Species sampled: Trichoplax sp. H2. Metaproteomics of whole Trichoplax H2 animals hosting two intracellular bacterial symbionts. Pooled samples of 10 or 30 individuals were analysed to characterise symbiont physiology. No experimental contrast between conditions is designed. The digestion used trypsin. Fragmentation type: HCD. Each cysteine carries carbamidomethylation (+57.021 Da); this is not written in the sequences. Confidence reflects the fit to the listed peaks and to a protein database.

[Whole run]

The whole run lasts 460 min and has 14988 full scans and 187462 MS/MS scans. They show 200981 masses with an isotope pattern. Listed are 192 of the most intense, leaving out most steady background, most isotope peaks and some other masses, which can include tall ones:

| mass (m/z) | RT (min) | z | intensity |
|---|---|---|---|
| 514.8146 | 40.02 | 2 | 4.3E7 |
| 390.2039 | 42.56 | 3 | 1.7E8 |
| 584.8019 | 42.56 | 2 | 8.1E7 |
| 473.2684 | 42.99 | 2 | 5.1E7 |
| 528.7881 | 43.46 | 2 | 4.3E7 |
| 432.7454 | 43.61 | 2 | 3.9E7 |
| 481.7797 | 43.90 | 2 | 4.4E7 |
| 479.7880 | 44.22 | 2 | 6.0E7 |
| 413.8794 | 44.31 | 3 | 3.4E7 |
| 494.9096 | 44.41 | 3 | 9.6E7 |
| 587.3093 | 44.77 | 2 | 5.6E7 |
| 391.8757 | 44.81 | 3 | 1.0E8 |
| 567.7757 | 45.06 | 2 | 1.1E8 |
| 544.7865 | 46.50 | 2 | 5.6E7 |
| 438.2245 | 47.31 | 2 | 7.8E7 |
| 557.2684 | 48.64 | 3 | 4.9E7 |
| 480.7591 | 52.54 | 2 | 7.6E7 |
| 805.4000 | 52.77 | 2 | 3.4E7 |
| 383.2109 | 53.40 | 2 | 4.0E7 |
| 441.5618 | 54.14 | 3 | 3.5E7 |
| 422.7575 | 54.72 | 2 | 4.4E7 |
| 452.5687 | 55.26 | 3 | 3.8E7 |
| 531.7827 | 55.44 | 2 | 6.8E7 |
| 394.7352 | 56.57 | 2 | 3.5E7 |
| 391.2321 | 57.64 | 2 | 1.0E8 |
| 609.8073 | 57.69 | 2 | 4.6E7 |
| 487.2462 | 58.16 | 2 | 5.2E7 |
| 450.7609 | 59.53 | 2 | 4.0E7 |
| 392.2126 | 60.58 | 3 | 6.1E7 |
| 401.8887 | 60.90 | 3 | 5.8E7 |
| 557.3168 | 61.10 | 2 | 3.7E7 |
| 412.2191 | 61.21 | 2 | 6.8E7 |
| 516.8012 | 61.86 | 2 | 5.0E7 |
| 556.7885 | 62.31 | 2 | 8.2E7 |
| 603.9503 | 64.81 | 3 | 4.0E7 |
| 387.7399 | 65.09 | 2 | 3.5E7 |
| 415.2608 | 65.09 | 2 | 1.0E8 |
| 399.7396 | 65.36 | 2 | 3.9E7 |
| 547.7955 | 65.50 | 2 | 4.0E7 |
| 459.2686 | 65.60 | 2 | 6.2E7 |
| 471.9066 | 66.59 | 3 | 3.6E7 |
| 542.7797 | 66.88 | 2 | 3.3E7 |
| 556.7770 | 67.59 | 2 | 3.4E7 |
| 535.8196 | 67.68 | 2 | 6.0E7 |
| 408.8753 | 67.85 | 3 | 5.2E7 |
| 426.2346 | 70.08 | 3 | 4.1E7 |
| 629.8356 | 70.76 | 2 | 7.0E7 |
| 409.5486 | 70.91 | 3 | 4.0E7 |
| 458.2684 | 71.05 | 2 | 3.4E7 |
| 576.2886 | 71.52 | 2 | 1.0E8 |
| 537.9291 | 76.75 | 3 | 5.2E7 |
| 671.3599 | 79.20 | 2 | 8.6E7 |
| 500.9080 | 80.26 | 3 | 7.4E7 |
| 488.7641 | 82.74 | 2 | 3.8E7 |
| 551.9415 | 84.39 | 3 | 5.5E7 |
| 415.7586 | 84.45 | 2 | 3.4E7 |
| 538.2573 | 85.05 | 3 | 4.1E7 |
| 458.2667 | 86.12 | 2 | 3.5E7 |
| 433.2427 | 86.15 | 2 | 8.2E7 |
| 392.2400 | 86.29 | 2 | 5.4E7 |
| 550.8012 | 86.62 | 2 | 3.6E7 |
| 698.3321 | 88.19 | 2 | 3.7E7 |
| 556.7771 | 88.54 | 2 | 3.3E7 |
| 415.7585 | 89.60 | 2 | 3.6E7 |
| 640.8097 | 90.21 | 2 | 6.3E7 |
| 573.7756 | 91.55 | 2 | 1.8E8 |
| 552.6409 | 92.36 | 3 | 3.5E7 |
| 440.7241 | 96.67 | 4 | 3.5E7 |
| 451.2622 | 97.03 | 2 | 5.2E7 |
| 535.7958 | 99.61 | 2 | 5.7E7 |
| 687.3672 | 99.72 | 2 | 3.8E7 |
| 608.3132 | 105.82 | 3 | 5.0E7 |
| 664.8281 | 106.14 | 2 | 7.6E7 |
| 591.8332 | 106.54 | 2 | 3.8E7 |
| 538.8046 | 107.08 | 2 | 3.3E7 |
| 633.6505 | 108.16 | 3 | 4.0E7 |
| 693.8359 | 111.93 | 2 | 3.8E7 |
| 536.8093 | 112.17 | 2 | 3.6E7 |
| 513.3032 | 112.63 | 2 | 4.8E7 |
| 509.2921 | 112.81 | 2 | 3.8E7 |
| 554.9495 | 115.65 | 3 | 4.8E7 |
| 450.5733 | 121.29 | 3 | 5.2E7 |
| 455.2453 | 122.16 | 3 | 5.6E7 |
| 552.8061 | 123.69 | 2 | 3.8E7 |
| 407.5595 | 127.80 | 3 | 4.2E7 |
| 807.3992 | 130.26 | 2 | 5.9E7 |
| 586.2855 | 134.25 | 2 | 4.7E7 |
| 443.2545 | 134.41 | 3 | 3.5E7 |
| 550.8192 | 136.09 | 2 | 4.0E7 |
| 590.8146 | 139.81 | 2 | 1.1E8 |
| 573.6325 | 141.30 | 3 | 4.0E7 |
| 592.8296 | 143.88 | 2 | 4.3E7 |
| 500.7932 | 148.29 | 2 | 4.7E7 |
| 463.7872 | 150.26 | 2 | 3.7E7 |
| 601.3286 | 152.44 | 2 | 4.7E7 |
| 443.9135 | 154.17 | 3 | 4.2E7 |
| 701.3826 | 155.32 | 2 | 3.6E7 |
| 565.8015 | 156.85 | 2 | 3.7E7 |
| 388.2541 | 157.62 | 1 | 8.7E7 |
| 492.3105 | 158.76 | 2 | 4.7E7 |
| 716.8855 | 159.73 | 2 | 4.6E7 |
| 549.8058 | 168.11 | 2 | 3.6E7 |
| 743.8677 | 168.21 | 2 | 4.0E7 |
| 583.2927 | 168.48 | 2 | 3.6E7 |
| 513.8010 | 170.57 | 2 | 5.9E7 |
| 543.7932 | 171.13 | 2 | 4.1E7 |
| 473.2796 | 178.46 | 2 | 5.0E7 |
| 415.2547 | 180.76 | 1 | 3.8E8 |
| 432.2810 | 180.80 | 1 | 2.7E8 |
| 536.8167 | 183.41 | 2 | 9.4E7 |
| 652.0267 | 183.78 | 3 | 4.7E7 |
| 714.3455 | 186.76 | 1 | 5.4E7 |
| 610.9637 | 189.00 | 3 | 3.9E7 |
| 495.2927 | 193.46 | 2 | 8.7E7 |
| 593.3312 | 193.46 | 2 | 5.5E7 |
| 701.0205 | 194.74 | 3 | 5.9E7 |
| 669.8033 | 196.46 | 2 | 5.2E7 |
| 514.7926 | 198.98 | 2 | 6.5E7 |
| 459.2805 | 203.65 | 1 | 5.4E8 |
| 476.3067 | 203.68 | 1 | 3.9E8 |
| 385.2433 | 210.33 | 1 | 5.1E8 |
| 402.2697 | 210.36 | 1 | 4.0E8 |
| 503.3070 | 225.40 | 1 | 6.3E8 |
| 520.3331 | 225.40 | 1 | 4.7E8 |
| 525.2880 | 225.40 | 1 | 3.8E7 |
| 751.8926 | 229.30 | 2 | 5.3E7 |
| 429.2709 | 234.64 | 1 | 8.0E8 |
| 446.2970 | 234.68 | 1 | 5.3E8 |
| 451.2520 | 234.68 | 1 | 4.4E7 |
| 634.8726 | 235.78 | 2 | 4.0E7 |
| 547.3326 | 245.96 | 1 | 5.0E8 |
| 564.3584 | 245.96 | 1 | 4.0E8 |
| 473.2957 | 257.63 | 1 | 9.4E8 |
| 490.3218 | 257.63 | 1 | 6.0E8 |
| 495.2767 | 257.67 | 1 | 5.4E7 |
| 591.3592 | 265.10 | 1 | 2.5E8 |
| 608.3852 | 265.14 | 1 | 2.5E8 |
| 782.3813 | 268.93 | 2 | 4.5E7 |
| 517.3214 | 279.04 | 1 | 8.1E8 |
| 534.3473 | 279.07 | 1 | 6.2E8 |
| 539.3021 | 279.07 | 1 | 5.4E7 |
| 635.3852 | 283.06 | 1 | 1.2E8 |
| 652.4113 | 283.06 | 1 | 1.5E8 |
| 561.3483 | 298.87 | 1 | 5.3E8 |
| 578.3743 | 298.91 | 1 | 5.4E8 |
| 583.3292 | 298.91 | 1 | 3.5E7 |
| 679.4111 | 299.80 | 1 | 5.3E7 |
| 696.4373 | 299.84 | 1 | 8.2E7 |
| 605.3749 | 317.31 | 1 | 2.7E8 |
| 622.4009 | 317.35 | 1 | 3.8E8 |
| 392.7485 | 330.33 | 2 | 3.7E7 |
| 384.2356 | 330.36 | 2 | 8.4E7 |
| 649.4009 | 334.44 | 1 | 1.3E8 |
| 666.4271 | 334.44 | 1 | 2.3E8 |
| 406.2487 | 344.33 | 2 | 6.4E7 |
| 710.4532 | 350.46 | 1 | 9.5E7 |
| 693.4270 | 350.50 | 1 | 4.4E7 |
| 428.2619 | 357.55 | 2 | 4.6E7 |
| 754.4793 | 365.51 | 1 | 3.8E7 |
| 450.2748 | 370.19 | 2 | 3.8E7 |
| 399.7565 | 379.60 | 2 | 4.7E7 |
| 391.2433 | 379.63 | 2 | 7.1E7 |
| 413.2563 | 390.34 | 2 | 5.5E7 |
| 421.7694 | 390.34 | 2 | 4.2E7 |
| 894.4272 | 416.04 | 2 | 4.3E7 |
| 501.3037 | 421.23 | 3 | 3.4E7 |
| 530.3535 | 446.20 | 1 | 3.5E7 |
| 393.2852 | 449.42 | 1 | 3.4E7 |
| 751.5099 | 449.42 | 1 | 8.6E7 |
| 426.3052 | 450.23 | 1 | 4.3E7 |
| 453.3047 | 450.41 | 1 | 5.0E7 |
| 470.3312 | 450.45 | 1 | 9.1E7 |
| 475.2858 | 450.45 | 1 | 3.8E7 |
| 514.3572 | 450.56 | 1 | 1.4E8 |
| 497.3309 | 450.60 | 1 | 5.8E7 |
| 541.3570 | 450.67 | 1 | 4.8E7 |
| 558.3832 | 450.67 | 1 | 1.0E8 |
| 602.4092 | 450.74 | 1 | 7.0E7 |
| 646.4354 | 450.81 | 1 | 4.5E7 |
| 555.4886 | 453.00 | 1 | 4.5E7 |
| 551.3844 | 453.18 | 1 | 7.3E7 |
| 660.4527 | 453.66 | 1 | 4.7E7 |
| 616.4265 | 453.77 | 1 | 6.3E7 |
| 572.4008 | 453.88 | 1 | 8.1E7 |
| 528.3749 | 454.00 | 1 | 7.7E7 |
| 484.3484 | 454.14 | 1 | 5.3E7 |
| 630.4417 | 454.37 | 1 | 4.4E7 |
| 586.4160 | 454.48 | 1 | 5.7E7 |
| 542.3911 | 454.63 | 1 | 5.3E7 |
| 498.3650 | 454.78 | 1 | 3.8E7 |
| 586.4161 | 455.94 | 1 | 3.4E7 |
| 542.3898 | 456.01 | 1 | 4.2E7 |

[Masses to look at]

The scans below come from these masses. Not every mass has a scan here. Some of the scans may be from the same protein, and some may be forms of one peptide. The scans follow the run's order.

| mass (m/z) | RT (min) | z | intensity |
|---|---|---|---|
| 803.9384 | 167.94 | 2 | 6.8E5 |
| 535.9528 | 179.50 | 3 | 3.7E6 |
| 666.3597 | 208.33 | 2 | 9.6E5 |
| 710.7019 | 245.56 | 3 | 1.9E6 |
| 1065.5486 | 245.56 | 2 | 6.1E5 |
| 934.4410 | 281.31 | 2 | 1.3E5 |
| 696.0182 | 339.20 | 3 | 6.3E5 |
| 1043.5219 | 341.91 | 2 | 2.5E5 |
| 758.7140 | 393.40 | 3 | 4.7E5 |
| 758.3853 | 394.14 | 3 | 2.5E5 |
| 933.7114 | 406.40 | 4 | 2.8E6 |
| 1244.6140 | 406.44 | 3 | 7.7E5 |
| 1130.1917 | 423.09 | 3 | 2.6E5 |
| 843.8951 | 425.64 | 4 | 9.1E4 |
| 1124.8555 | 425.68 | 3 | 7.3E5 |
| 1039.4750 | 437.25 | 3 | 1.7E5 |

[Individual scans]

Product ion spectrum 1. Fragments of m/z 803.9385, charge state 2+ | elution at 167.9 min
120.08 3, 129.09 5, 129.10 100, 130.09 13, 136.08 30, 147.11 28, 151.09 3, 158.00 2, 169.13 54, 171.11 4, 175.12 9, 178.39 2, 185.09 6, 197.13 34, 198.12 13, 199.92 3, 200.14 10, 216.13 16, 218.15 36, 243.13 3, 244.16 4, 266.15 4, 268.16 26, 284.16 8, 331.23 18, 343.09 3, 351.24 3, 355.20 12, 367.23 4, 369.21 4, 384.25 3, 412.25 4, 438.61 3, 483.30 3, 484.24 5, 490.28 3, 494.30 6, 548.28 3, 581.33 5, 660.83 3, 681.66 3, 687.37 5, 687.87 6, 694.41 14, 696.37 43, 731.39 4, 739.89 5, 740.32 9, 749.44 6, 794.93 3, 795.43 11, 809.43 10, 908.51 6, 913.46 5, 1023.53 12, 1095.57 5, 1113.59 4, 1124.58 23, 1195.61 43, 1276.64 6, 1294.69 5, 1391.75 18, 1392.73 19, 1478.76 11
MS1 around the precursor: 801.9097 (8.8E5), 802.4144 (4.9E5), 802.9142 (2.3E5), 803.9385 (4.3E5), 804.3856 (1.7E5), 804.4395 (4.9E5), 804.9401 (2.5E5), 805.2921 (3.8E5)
Labelled peaks:
* 129.10 = y1-H2O
* 130.09 = y1-NH3
* 136.08 = imm Y
* 147.11 = y1
* 169.13 = PV-CO internal
* 171.11 = VA internal
* 185.09 = SP internal
* 197.13 = PV internal
* 198.12 = b2-H2O
* 200.14 = y2-H2O
* 216.13 = b2
* 218.15 = y2
* 266.15 = SPV-H2O internal
* 268.16 = PVA internal
* 284.16 = SPV internal
* 331.23 = y3
* 355.20 = SPVA internal
* 369.21 = PVAT internal
* 412.25 = b4
* 483.30 = b5
* 484.24 = PVATD internal
* 494.30 = y4
* 548.28 = b11-H2O++
* 581.33 = y5
* 687.37 = y13-H2O++
* 687.87 = y13-NH3++
* 694.41 = y6
* 696.37 = y13++
* 731.39 = y14-NH3++
* 739.89 = y14++
* 794.93 = precursor-H2O++
* 795.43 = precursor-NH3++
* 809.43 = y7
* 908.51 = y8
* 913.46 = b9
* 1023.53 = y9
* 1095.57 = b11-H2O
* 1113.59 = b11
* 1124.58 = y10
* 1195.61 = y11
* 1276.64 = b12
* 1294.69 = y12
* 1391.75 = y13
* 1478.76 = y14
Possible sequences: {"KSPVATDVDLSYIAK": "99%"}

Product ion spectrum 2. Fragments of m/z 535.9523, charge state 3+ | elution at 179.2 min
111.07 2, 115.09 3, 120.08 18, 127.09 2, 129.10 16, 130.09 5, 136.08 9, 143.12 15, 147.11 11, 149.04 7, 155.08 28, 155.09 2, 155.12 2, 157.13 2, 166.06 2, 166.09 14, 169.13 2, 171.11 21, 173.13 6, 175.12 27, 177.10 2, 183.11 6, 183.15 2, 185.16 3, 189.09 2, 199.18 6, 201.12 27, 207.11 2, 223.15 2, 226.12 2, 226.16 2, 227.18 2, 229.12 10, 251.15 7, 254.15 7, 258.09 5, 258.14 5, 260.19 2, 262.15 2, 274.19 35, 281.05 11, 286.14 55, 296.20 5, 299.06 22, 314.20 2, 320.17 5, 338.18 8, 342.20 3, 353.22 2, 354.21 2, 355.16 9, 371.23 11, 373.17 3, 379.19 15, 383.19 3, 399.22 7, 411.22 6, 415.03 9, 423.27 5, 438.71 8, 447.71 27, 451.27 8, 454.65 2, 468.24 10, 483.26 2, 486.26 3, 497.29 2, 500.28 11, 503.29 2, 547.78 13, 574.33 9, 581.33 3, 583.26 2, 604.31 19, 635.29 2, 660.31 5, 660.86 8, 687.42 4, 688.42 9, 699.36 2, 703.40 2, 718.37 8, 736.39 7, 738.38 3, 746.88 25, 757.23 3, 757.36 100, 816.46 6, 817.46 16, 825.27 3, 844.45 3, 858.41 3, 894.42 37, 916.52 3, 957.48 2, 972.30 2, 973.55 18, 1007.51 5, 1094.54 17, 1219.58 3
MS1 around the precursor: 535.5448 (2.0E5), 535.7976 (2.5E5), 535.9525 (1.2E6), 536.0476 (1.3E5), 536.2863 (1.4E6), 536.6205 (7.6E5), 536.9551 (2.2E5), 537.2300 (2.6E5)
Labelled peaks:
* 143.12 = a2
* 171.11 = b2
* 173.13 = IS-CO internal
* 175.12 = y1
* 183.11 = IS-H2O internal
* 199.18 = II-CO internal
* 201.12 = IS internal
* 223.15 = IH-CO internal
* 227.18 = II internal
* 229.12 = DI internal
* 251.15 = IH internal
* 258.09 = PC internal
* 258.14 = a3
* 274.19 = y2
* 286.14 = b3
* 296.20 = IIS-H2O internal
* 314.20 = IIS internal
* 320.17 = SIH-H2O internal
* 338.18 = SIH internal
* 342.20 = DII internal
* 371.23 = a4
* 379.19 = y6++
* 399.22 = b4
* 438.71 = y7-H2O++
* 447.71 = y7++
* 451.27 = ISIH internal
* 483.26 = y4-NH3
* 500.28 = y4
* 547.78 = y9++
* 581.33 = b6-H2O
* 583.26 = PCPEV internal
* 604.31 = y10++
* 660.31 = y5
* 660.86 = y11++
* 718.37 = y12++
* 746.88 = y13++
* 757.36 = y6
* 894.42 = y7
* 1007.51 = y8
* 1094.54 = y9
Possible sequences: {"IGDIISIHPCPEVR": "99%"}

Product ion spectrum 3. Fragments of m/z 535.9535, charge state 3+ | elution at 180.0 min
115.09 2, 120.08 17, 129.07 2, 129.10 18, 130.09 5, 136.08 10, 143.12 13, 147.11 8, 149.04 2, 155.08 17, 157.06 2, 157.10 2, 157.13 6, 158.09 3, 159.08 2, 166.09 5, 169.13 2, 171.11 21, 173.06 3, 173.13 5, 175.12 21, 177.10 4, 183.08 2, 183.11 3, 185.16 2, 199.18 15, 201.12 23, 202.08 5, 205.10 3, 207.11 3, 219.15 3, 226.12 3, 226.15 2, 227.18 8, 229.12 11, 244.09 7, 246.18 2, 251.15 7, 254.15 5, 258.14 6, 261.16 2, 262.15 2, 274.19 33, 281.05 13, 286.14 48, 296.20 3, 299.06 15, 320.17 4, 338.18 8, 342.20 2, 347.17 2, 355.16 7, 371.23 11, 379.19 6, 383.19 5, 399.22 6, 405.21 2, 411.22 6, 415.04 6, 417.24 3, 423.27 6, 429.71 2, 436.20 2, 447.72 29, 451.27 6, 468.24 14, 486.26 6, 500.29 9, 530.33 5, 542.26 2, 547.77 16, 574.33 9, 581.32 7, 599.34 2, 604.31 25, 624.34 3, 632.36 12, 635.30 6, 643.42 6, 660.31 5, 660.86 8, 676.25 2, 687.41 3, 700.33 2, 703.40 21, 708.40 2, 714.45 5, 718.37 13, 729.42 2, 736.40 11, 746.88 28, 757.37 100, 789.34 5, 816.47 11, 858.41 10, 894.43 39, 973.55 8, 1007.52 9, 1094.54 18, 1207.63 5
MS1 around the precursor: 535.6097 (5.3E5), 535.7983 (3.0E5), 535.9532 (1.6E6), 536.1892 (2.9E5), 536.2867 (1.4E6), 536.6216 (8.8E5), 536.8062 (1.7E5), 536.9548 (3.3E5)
The same precursor as scan 2. Recurring here: scan 2's y7++, y8, y9, y9++, y10++, y11++, y12++ and y13++.
Labelled peaks:
* 143.12 = a2
* 158.09 = y1-NH3
* 171.11 = b2
* 173.06 = GD internal
* 173.13 = IS-CO internal
* 175.12 = y1
* 183.11 = IS-H2O internal
* 199.18 = II-CO internal
* 201.12 = IS internal
* 227.18 = II internal
* 229.12 = DI internal
* 251.15 = IH internal
* 258.14 = a3
* 274.19 = y2
* 286.14 = b3
* 320.17 = SIH-H2O internal
* 338.18 = SIH internal
* 342.20 = DII internal
* 371.23 = a4
* 379.19 = y6++
* 399.22 = b4
* 447.72 = y7++
* 451.27 = ISIH internal
* 500.29 = y4
* 547.77 = y9++
* 599.34 = b6
* 604.31 = y10++
* 660.31 = y5
* 660.86 = y11++
* 718.37 = y12++
* 746.88 = y13++
* 757.37 = y6
* 894.43 = y7
* 1007.52 = y8
* 1094.54 = y9
* 1207.63 = y10
Possible sequences: {"IGDIISIHPCPEVR": "99%"}

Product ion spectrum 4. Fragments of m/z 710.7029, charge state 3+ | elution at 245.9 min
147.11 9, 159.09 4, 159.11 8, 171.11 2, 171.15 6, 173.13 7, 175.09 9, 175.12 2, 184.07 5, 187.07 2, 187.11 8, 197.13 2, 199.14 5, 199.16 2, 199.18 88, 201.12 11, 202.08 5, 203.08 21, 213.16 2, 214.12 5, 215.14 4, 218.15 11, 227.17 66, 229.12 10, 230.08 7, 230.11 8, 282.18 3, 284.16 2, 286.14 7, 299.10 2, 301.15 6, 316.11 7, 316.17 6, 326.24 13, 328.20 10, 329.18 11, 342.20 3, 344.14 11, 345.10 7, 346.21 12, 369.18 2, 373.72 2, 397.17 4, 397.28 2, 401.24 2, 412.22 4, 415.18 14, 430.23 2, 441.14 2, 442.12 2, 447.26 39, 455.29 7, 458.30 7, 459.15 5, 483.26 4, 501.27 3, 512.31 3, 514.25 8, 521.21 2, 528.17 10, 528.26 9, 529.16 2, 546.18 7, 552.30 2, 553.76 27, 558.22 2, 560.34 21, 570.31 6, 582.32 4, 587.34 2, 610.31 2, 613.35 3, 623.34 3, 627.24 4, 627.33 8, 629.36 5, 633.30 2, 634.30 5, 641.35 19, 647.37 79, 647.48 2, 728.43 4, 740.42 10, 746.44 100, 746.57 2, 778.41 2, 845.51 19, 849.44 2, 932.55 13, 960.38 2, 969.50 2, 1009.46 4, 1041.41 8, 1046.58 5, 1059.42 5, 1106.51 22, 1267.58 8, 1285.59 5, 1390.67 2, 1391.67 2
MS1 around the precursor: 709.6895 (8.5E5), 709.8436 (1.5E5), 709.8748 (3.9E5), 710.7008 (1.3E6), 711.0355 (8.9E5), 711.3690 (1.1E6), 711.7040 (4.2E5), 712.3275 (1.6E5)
Labelled peaks:
* 147.11 = y1
* 159.11 = SV-CO internal
* 171.11 = AV internal
* 171.15 = VV-CO internal
* 184.07 = NS-H2O internal
* 187.07 = DA internal
* 187.11 = SV internal
* 197.13 = LT-H2O internal
* 199.14 = VV internal
* 199.18 = a2
* 201.12 = y2-NH3
* 202.08 = NS internal
* 213.16 = IV internal
* 214.12 = VN internal
* 215.14 = LT internal
* 218.15 = y2
* 227.17 = b2
* 229.12 = VE internal
* 230.08 = ND internal
* 230.11 = TQ internal
* 286.14 = DAV internal
* 301.15 = NSV internal
* 316.11 = EDA internal
* 326.24 = b3
* 328.20 = y3-H2O
* 329.18 = y3-NH3
* 342.20 = IVE internal
* 344.14 = VED internal
* 345.10 = NDD internal
* 346.21 = y3
* 373.72 = y7++
* 401.24 = VSLT internal
* 415.18 = VEDA internal
* 430.23 = y4-NH3
* 447.26 = y4
* 455.29 = b4
* 459.15 = NDDN internal
* 552.30 = b5-H2O
* 560.34 = y5
* 570.31 = b5
* 613.35 = a6
* 623.34 = b6-H2O
* 629.36 = y6-H2O
* 641.35 = b6
* 647.37 = y6
* 728.43 = y7-H2O
* 740.42 = b7
* 746.44 = y7
* 845.51 = y8
* 932.55 = y9
* 1046.58 = y10
* 1267.58 = b12-H2O
* 1285.59 = b12
* 1390.67 = y13
* 1391.67 = y13 13C
Possible sequences: {"LIVEDAVNDDNSVVSLTQAK": "99%"}
Likely also present: MALPCFDEPTLK/2 at m/z 711.34, with b2 203.08, b3 316.17, y4 458.30, y5 587.34, y7 849.44, y8 1009.46, y9 1106.51

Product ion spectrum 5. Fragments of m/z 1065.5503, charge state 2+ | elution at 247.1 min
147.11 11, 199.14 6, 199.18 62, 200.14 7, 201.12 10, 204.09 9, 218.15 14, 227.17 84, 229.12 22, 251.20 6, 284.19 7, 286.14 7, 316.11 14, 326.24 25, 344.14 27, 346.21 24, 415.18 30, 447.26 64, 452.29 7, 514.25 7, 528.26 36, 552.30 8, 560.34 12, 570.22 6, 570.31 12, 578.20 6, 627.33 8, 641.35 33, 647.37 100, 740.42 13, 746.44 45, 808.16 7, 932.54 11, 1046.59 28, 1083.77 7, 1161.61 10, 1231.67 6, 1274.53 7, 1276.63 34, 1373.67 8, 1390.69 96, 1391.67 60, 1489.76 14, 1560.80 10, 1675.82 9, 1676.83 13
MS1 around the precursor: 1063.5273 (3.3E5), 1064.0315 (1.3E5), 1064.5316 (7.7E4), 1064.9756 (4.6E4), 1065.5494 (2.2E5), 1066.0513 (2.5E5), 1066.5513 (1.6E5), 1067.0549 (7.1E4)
Same neutral mass as scan 4, in a different charge state. Shared peaks include scan 4's y3, y4, y5, y6, y7, y9, y10 and y13.
Labelled peaks:
* 147.11 = y1
* 199.18 = a2
* 200.14 = y2-H2O
* 201.12 = y2-NH3
* 218.15 = y2
* 227.17 = b2
* 229.12 = VE internal
* 286.14 = DAV internal
* 316.11 = EDA internal
* 326.24 = b3
* 344.14 = VED internal
* 346.21 = y3
* 415.18 = VEDA internal
* 447.26 = y4
* 552.30 = b5-H2O
* 560.34 = y5
* 570.31 = b5
* 641.35 = b6
* 647.37 = y6
* 740.42 = b7
* 746.44 = y7
* 932.54 = y9
* 1046.59 = y10
* 1161.61 = y11
* 1276.63 = y12
* 1373.67 = y13-NH3
* 1390.69 = y13
* 1489.76 = y14
* 1560.80 = y15
* 1675.82 = y16
* 1676.83 = y16 13C
Possible sequences: {"LIVEDAVNDDNSVVSLTQAK": "99%"}

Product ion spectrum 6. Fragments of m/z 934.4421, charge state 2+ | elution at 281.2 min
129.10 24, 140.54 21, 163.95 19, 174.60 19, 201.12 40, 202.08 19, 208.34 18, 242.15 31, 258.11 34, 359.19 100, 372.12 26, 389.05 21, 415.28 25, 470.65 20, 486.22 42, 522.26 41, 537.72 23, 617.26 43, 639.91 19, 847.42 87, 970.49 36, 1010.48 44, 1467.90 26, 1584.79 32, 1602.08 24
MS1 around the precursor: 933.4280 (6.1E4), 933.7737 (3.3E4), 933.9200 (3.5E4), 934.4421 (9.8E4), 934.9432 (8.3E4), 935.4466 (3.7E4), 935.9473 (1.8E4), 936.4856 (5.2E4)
Labelled peaks:
* 129.10 = y1-H2O
* 201.12 = a2
* 242.15 = LQ internal
* 258.11 = QE internal
* 359.19 = y3
* 486.22 = b4
* 522.26 = y4
* 617.26 = b5
* 847.42 = y7
* 1010.48 = y8
Possible sequences: {"DLQEMIQYPVEYPDK": "90%"}

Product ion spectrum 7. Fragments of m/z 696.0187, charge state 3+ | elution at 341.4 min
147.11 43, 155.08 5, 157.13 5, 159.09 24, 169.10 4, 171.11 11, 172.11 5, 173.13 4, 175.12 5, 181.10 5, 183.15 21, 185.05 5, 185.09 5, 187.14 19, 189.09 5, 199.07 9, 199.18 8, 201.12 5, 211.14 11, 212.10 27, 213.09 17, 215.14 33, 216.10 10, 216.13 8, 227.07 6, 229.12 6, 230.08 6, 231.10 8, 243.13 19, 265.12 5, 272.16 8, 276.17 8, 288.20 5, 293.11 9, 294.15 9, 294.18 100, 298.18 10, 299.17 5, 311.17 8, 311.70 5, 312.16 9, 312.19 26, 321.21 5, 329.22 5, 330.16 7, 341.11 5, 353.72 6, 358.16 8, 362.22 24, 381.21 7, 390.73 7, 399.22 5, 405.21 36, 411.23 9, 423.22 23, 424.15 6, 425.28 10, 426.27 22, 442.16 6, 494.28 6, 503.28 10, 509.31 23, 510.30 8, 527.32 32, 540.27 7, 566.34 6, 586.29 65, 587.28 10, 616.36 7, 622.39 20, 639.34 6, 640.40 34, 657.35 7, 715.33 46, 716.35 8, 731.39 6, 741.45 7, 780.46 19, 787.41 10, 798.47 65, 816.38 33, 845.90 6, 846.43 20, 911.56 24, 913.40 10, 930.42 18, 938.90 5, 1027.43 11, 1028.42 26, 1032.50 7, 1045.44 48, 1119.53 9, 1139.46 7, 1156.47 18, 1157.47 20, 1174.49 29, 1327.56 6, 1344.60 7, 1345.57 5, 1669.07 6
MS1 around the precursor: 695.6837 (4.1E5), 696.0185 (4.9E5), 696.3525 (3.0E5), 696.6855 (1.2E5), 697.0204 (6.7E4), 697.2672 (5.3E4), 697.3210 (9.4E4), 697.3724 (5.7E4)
Labelled peaks:
* 147.11 = y1
* 159.09 = imm W
* 213.09 = b2-H2O
* 231.10 = b2
* 312.16 = b3-H2O
* 330.16 = b3
* 411.23 = b4-H2O
* 503.28 = y5
* 540.27 = b5-H2O
* 616.36 = y6
* 639.34 = b6-H2O
* 657.35 = b6
* 731.39 = y7
* 846.43 = y8
* 1032.50 = y9
* 1119.53 = y10
Possible sequences: {"ETVVEVPNVSWDDIGGLEK": "90%"}
Likely also present: KSPITITGLEDNTEYEFK/3 at m/z 695.68, with b2 216.13, y2 294.18, y3 423.22, b4 426.27, b5 527.32, y4 586.29, b6 640.40, y5 715.33, b7 741.45, b8 798.47, b9 911.56, y7 930.42, y8 1045.44, y9 1174.49, y11 1344.60

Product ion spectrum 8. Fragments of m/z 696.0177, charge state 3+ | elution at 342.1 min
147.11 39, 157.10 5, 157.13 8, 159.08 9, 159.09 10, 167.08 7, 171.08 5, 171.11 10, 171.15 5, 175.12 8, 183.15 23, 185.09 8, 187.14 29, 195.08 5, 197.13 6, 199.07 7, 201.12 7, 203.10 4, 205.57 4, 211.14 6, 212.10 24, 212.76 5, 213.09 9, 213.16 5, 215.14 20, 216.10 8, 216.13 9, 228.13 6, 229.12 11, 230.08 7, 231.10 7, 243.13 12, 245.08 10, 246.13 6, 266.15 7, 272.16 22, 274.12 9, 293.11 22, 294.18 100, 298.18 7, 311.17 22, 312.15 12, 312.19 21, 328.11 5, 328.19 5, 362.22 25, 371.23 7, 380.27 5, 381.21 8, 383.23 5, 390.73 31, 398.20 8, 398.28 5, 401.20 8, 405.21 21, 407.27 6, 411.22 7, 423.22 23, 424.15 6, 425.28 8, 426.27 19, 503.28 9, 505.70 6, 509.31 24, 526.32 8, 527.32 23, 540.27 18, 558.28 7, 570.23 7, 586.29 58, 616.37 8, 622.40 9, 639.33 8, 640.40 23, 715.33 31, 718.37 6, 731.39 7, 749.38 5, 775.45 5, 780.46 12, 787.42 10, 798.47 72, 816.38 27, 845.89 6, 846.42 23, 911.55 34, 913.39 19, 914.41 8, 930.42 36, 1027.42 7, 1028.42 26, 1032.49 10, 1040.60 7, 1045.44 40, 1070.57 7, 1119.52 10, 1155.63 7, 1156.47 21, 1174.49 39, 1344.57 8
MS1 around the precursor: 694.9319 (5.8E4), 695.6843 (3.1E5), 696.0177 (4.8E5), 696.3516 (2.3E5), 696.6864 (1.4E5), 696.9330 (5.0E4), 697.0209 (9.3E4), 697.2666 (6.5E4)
Same precursor as scan 7. Recurring here: scan 7's b2, y1, y5, y6, y7, y8, y9 and y10.
Labelled peaks:
* 147.11 = y1
* 159.09 = imm W
* 203.10 = a2
* 213.09 = b2-H2O
* 231.10 = b2
* 312.15 = b3-H2O
* 371.23 = y3-H2O
* 411.22 = b4-H2O
* 503.28 = y5
* 540.27 = b5-H2O
* 558.28 = b5
* 616.37 = y6
* 639.33 = b6-H2O
* 731.39 = y7
* 846.42 = y8
* 1032.49 = y9
* 1119.52 = y10
Possible sequences: {"ETVVEVPNVSWDDIGGLEK": "90%"}
Likely also present: KSPITITGLEDNTEYEFK/3 at m/z 695.68, with b2 216.13, y2 294.18, y3 423.22, b4 426.27, b5 527.32, y4 586.29, b6 640.40, y5 715.33, b8 798.47, y6 816.38, b9 911.55, y7 930.42, b10 1040.60, y8 1045.44, y9 1174.49

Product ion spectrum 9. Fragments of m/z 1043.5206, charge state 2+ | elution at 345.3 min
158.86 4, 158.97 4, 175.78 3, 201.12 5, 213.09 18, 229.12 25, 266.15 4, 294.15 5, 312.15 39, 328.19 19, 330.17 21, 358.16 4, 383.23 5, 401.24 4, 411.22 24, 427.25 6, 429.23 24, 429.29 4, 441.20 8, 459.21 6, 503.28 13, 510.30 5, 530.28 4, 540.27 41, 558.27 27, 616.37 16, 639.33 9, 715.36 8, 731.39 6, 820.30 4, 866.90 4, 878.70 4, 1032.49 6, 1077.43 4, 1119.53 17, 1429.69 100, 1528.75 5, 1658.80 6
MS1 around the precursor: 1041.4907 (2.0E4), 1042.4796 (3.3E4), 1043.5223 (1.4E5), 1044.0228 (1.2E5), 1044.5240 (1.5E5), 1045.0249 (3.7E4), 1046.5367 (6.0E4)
Same neutral mass as scan 8, at another charge, but 3 min later. Shared peaks include that scan's b5, y5, y6, y7, y9 and y10.
Labelled peaks:
* 201.12 = TV internal
* 213.09 = b2-H2O
* 229.12 = VE internal
* 312.15 = b3-H2O
* 328.19 = VVE internal
* 330.17 = b3
* 411.22 = b4-H2O
* 427.25 = VVEV internal
* 429.23 = b4
* 503.28 = y5
* 530.28 = a5
* 540.27 = b5-H2O
* 558.27 = b5
* 616.37 = y6
* 639.33 = b6-H2O
* 715.36 = y13++
* 731.39 = y7
* 1032.49 = y9
* 1119.53 = y10
* 1429.69 = y13
* 1528.75 = y14
Possible sequences: {"ETVVEVPNVSWDDIGGLEK": "99%"}

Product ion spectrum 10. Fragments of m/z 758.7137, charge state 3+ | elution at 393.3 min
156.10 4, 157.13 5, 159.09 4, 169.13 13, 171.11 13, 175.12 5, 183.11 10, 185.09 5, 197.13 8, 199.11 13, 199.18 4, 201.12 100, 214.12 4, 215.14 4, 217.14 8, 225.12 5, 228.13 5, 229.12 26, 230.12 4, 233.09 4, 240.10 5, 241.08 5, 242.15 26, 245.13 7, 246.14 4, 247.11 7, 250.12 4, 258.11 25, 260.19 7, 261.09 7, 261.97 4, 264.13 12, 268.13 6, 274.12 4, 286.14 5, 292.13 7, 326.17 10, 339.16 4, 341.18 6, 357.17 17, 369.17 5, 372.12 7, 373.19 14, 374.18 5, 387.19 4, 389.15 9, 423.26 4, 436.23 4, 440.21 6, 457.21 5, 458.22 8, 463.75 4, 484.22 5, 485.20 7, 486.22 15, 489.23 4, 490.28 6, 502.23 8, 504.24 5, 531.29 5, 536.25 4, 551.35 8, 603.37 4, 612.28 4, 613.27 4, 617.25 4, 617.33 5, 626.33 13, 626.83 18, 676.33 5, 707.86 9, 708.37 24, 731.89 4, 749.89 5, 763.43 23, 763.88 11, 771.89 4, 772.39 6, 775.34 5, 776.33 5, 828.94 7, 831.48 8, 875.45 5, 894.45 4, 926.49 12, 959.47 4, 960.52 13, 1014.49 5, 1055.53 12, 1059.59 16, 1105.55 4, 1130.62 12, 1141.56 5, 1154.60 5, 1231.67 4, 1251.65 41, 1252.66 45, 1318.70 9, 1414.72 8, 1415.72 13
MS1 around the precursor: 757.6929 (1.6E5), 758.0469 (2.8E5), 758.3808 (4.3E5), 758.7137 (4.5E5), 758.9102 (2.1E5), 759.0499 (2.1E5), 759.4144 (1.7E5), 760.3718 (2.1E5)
Labelled peaks:
* 201.12 = a2
* 229.12 = b2
* 260.19 = y2
* 326.17 = PVE internal
* 339.16 = b3-H2O
* 341.18 = PDK internal
* 357.17 = b3
* 373.19 = MIQ internal
* 389.15 = QEM internal
* 423.26 = y3
* 458.22 = a4
* 463.75 = y7++
* 486.22 = b4
* 489.23 = YPVE internal
* 502.23 = LQEM internal
* 504.24 = YPDK internal
* 536.25 = MIQY internal
* 551.35 = y4
* 617.25 = b5
* 617.33 = y10-H2O++
* 626.33 = y10++
* 626.83 = y10++ 13C
* 707.86 = y11++
* 763.43 = y6
* 771.89 = y12++
* 772.39 = y12++ 13C
* 926.49 = y7
* 1055.53 = y8
* 1154.60 = y9
* 1251.65 = y10
* 1252.66 = y10 13C
* 1414.72 = y11
* 1415.72 = y11 13C
Possible sequences: {"DLQEMIQYPVEYPDKYLK isolated at M+2": "98%"}

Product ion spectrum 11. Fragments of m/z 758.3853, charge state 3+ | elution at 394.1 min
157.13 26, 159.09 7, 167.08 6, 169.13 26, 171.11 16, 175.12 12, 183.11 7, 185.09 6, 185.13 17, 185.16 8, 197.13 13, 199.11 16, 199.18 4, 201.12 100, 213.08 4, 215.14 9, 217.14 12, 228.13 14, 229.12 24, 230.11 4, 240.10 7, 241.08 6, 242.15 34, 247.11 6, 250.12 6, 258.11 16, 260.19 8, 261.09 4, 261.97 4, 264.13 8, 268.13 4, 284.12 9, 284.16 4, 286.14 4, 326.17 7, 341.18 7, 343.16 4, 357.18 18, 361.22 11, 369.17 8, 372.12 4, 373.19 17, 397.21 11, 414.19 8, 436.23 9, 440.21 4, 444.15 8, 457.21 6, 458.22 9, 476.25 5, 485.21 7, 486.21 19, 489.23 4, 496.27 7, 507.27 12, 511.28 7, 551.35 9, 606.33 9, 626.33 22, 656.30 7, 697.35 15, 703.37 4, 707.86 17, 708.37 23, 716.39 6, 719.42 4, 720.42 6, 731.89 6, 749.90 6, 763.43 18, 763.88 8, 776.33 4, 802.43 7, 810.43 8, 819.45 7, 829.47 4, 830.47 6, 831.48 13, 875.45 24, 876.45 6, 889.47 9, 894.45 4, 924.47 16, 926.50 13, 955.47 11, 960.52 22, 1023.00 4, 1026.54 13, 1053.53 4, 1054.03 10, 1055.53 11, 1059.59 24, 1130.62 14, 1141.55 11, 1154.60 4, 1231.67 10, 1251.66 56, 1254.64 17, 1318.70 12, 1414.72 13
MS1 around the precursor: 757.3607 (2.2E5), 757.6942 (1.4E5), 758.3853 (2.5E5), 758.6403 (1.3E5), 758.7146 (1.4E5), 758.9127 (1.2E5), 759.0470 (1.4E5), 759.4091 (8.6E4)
Labelled peaks:
* 201.12 = a2
* 229.12 = b2
* 260.19 = y2
* 326.17 = PVE internal
* 341.18 = PDK internal
* 357.18 = b3
* 373.19 = MIQ internal
* 458.22 = a4
* 486.21 = b4
* 489.23 = YPVE internal
* 551.35 = y4
* 626.33 = y10++
* 707.86 = y11++
* 763.43 = y6
* 926.50 = y7
* 1055.53 = y8
* 1154.60 = y9
* 1251.66 = y10
* 1414.72 = y11
Possible sequences: {"DLQEMIQYPVEYPDKYLK isolated at M+1": "85%"}

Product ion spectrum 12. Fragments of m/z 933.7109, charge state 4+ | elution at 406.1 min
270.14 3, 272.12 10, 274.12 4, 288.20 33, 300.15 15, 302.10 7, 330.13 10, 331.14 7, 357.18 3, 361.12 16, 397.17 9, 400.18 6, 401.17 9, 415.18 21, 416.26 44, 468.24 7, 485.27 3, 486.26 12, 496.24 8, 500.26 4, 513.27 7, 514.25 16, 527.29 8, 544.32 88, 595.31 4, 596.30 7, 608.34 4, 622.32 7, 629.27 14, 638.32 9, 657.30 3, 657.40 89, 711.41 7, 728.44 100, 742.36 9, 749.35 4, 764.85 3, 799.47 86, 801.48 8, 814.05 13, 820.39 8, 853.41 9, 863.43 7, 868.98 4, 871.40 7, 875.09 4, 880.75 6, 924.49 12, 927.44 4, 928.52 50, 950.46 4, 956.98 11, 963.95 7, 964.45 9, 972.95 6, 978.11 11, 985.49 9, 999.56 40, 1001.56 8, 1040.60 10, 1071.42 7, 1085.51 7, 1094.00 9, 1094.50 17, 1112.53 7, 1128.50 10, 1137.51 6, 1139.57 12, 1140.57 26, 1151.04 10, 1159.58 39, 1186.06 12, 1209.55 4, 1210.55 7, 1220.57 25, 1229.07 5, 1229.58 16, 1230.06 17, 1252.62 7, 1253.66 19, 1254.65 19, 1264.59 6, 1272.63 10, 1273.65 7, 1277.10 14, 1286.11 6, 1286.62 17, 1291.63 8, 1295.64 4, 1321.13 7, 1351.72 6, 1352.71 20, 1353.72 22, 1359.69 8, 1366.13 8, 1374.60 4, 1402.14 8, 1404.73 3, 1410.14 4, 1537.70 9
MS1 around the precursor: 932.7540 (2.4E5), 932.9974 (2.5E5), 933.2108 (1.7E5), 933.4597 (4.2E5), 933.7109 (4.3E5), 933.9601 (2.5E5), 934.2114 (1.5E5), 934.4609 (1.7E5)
Labelled peaks:
* 272.12 = AEA internal
* 274.12 = LC internal
* 288.20 = y2
* 300.15 = b3
* 302.10 = ADD internal
* 330.13 = DDV internal
* 357.18 = GADL internal
* 361.12 = CAE internal
* 397.17 = b4-H2O
* 415.18 = b4
* 416.26 = y3
* 496.24 = b5-H2O
* 514.25 = b5
* 527.29 = y4-NH3
* 544.32 = y4
* 629.27 = b6
* 657.40 = y5
* 711.41 = y6-NH3
* 728.44 = y6
* 742.36 = b7
* 799.47 = y7
* 853.41 = b8-H2O
* 871.40 = b8
* 928.52 = y8
* 963.95 = b18-NH3++
* 964.45 = b18-NH3++ 13C
* 999.56 = y9
* 1094.00 = b21++
* 1094.50 = b21++ 13C
* 1112.53 = b10
* 1159.58 = y10
* 1186.06 = b23++
* 1220.57 = b24-H2O++
* 1229.58 = b24++
* 1254.65 = y11-H2O
* 1272.63 = y24-NH3++
* 1277.10 = b25-H2O++
* 1286.11 = b25++
* 1359.69 = y12
* 1366.13 = b26++
Possible sequences: {"LADDVDLEQIGNETHGHVGADLASLCAEAALQQIR isolated at M+2": "80%", "LADDVDLEQIGN[+0.9840]ETHGHVGADLASLCAEAALQQIR isolated at M+1": "15%"}
Either deamidation, or the instrument picked a heavier isotope.

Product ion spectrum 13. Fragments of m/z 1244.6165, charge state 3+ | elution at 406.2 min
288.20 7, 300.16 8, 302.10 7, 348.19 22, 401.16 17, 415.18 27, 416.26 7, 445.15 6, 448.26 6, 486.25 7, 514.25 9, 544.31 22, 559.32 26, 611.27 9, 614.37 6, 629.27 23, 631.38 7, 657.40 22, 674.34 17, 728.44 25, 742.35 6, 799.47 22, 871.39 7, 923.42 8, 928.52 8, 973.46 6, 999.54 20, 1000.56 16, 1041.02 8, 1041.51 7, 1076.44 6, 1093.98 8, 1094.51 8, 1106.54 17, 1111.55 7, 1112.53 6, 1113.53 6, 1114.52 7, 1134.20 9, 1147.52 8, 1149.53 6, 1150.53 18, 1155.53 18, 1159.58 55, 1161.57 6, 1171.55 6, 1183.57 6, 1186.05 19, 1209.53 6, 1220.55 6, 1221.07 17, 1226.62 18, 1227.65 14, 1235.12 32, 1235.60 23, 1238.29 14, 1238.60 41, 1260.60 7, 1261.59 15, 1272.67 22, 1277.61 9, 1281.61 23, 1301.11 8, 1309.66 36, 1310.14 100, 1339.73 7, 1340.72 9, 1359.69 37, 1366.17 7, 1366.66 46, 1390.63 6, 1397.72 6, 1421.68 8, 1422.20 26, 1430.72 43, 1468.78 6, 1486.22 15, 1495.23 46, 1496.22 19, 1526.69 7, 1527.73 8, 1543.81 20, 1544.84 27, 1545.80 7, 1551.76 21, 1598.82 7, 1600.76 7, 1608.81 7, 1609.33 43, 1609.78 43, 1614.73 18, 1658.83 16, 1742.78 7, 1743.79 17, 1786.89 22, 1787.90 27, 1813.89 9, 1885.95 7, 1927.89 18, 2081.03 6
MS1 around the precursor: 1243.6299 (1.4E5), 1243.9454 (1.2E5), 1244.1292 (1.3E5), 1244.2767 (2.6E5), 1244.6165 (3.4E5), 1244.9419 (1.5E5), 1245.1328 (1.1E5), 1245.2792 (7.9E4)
Labelled peaks:
* 288.20 = y2
* 300.16 = b3
* 302.10 = ADD internal
* 401.16 = ADDV internal
* 415.18 = b4
* 416.26 = y3
* 445.15 = DDVD internal
* 486.25 = a5
* 514.25 = b5
* 544.31 = y4
* 611.27 = b6-H2O
* 629.27 = b6
* 657.40 = y5
* 728.44 = y6
* 742.35 = b7
* 799.47 = y7
* 871.39 = b8
* 923.42 = b17++
* 928.52 = y8
* 999.54 = y9
* 1094.51 = b21++
* 1112.53 = b10
* 1113.53 = b10 13C
* 1159.58 = y10
* 1221.07 = b24-H2O++
* 1238.29 = precursor-H2O+++
* 1238.60 = precursor-NH3+++
* 1272.67 = y11
* 1277.61 = b25-H2O++
* 1281.61 = y24++
* 1301.11 = y25-H2O++
* 1310.14 = y25++
* 1359.69 = y12
* 1366.66 = y26++
* 1421.68 = y27-H2O++
* 1422.20 = y27-NH3++
* 1430.72 = y13
* 1486.22 = y28-H2O++
* 1495.23 = y28++
* 1543.81 = y14
* 1551.76 = y29++
* 1600.76 = y30-NH3++
* 1658.83 = y15
* 1786.89 = y17
* 1787.90 = y17 13C
* 1885.95 = y18
* 1927.89 = b18-NH3
Possible sequences: {"LADDVDLEQIGN[+0.9840]ETHGHVGADLASLCAEAALQQIR isolated at M+1": "75%", "LADDVDLEQIGNETHGHVGADLASLCAEAALQQIR isolated at M+2": "15%"}
Either deamidation, or the instrument picked a heavier isotope.

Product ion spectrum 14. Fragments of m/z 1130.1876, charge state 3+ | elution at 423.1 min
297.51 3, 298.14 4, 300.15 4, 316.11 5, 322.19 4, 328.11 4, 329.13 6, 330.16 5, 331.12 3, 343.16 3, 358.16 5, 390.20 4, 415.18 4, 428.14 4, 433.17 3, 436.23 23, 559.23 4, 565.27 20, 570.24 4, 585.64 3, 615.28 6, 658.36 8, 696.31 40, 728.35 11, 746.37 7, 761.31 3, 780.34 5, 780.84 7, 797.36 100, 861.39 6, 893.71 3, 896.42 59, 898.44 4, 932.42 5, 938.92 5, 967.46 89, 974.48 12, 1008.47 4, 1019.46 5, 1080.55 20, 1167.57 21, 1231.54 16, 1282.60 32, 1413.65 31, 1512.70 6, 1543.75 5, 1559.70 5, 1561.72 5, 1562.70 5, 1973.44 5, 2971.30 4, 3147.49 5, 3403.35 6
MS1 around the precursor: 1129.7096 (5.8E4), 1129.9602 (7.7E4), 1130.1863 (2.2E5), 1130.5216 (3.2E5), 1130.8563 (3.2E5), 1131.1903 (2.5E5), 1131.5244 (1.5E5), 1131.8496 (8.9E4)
Labelled peaks:
* 300.15 = IDA internal
* 316.11 = DAE internal
* 322.19 = y2
* 330.16 = TID internal
* 358.16 = DLE internal
* 433.17 = VMDS internal
* 436.23 = y3
* 565.27 = y4
* 615.28 = b5-H2O
* 696.31 = y5
* 728.35 = b6-H2O
* 746.37 = b6
* 780.34 = y6-NH3
* 797.36 = y6
* 861.39 = b7
* 896.42 = y7
* 938.92 = b16++
* 967.46 = y8
* 974.48 = b8
* 1080.55 = y9
* 1167.57 = y10
* 1282.60 = y11
* 1413.65 = y12
* 1512.70 = y13
* 1561.72 = b13
Possible sequences: {"EKM[+15.9949]DLIDLEDETIDAEVMDSLAVTMENFR": "99%"}

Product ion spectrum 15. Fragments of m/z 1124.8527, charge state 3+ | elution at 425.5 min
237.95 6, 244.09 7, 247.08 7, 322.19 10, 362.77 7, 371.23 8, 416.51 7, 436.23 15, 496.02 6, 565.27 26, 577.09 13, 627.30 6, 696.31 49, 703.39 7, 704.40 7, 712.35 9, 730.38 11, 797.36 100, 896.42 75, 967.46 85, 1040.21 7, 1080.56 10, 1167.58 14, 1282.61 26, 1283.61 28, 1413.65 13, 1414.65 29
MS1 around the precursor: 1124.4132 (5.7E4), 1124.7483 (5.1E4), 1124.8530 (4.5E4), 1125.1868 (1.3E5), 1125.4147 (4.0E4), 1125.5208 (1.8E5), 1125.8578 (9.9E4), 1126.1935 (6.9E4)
Against scan 14, the neutral mass is about 16.00 Da lighter. The peaks in common include that scan's y4, y5, y6, y7, y8, y10, y11 and y12. Shifted by that mass: that scan's b6 to 730.38.
Labelled peaks:
* 244.09 = EN internal
* 247.08 = MD internal
* 322.19 = y2
* 371.23 = SLAV internal
* 436.23 = y3
* 565.27 = y4
* 696.31 = y5
* 730.38 = b6
* 797.36 = y6
* 896.42 = y7
* 967.46 = y8
* 1167.58 = y10
* 1282.61 = y11
* 1283.61 = y11 13C
* 1413.65 = y12
* 1414.65 = b12-H2O
Possible sequences: {"EKMDLIDLEDETIDAEVMDSLAVTMENFR": "90%"}

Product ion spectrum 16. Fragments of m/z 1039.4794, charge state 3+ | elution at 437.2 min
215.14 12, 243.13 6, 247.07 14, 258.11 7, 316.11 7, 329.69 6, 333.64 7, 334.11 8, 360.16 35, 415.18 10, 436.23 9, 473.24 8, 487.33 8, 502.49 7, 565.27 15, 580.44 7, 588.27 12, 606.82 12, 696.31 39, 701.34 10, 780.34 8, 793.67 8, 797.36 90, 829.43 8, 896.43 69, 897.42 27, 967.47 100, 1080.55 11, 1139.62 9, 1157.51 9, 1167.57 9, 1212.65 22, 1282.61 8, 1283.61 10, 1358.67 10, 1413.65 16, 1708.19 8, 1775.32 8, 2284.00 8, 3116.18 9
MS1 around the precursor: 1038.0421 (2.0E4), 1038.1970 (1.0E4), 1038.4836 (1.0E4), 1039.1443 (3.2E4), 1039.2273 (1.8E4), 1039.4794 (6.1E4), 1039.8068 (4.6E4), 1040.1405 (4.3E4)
Labelled peaks:
* 215.14 = TI internal
* 243.13 = LE internal
* 247.07 = b2
* 316.11 = DAE internal
* 334.11 = MDS internal
* 360.16 = b3
* 415.18 = DAEV internal
* 436.23 = y3
* 473.24 = b4
* 565.27 = y4
* 588.27 = b5
* 696.31 = y5
* 701.34 = b6
* 780.34 = y6-NH3
* 797.36 = y6
* 896.43 = y7
* 967.47 = y8
* 1080.55 = y9
* 1157.51 = b10-H2O
* 1167.57 = y10
* 1282.61 = y11
* 1283.61 = y11 13C
* 1413.65 = y12
Possible sequences: {"MDLIDLEDETIDAEVMDSLAVTMENFR isolated at M+1": "99%"}

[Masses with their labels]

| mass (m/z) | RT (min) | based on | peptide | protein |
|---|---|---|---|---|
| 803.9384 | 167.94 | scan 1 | KSPVATDVDLSYIAK | vesicle-fusing ATPase (B3S3Z3) |
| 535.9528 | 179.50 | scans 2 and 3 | IGDIISIHPCPEVR | vesicle-fusing ATPase (B3S3Z3) |
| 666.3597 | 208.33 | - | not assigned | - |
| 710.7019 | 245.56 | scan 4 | LIVEDAVNDDNSVVSLTQAK | vesicle-fusing ATPase (B3S3Z3) |
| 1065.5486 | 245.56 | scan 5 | LIVEDAVNDDNSVVSLTQAK | vesicle-fusing ATPase (B3S3Z3) |
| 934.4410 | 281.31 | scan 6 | DLQEMIQYPVEYPDK | vesicle-fusing ATPase (B3S3Z3) |
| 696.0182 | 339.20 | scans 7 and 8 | ETVVEVPNVSWDDIGGLEK | vesicle-fusing ATPase (B3S3Z3) |
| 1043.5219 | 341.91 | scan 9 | ETVVEVPNVSWDDIGGLEK | vesicle-fusing ATPase (B3S3Z3) |
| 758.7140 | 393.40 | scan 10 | DLQEMIQYPVEYPDKYLK isolated at M+2 | vesicle-fusing ATPase (B3S3Z3) |
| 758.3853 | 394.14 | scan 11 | DLQEMIQYPVEYPDKYLK isolated at M+1 | vesicle-fusing ATPase (B3S3Z3) |
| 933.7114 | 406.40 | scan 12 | LADDVDLEQIGNETHGHVGADLASLCAEAALQQIR isolated at M+2 (uncertain) | vesicle-fusing ATPase (B3S3Z3) |
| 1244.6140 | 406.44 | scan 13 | LADDVDLEQIGN[+0.9840]ETHGHVGADLASLCAEAALQQIR isolated at M+1 (uncertain) | vesicle-fusing ATPase (B3S3Z3) |
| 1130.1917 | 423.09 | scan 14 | EKM[+15.9949]DLIDLEDETIDAEVMDSLAVTMENFR | vesicle-fusing ATPase (B3S3Z3) |
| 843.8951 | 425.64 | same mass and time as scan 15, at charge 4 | EKMDLIDLEDETIDAEVMDSLAVTMENFR | vesicle-fusing ATPase (B3S3Z3) |
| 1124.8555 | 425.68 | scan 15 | EKMDLIDLEDETIDAEVMDSLAVTMENFR | vesicle-fusing ATPase (B3S3Z3) |
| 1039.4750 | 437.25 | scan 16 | MDLIDLEDETIDAEVMDSLAVTMENFR isolated at M+1 | vesicle-fusing ATPase (B3S3Z3) |

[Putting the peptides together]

- Scans 1, 2, 3, 4, 5, 6, 7, 8, 9, 10, 11, 12, 13, 14, 15 and 16: 9 peptides of vesicle-fusing ATPase (TRIADDRAFT_58897, B3S3Z3, Trichoplax adhaerens). These scans cover residues 28-47, 98-111, 392-455, 468-486, 490-507 and 680-694 of its 872 residues.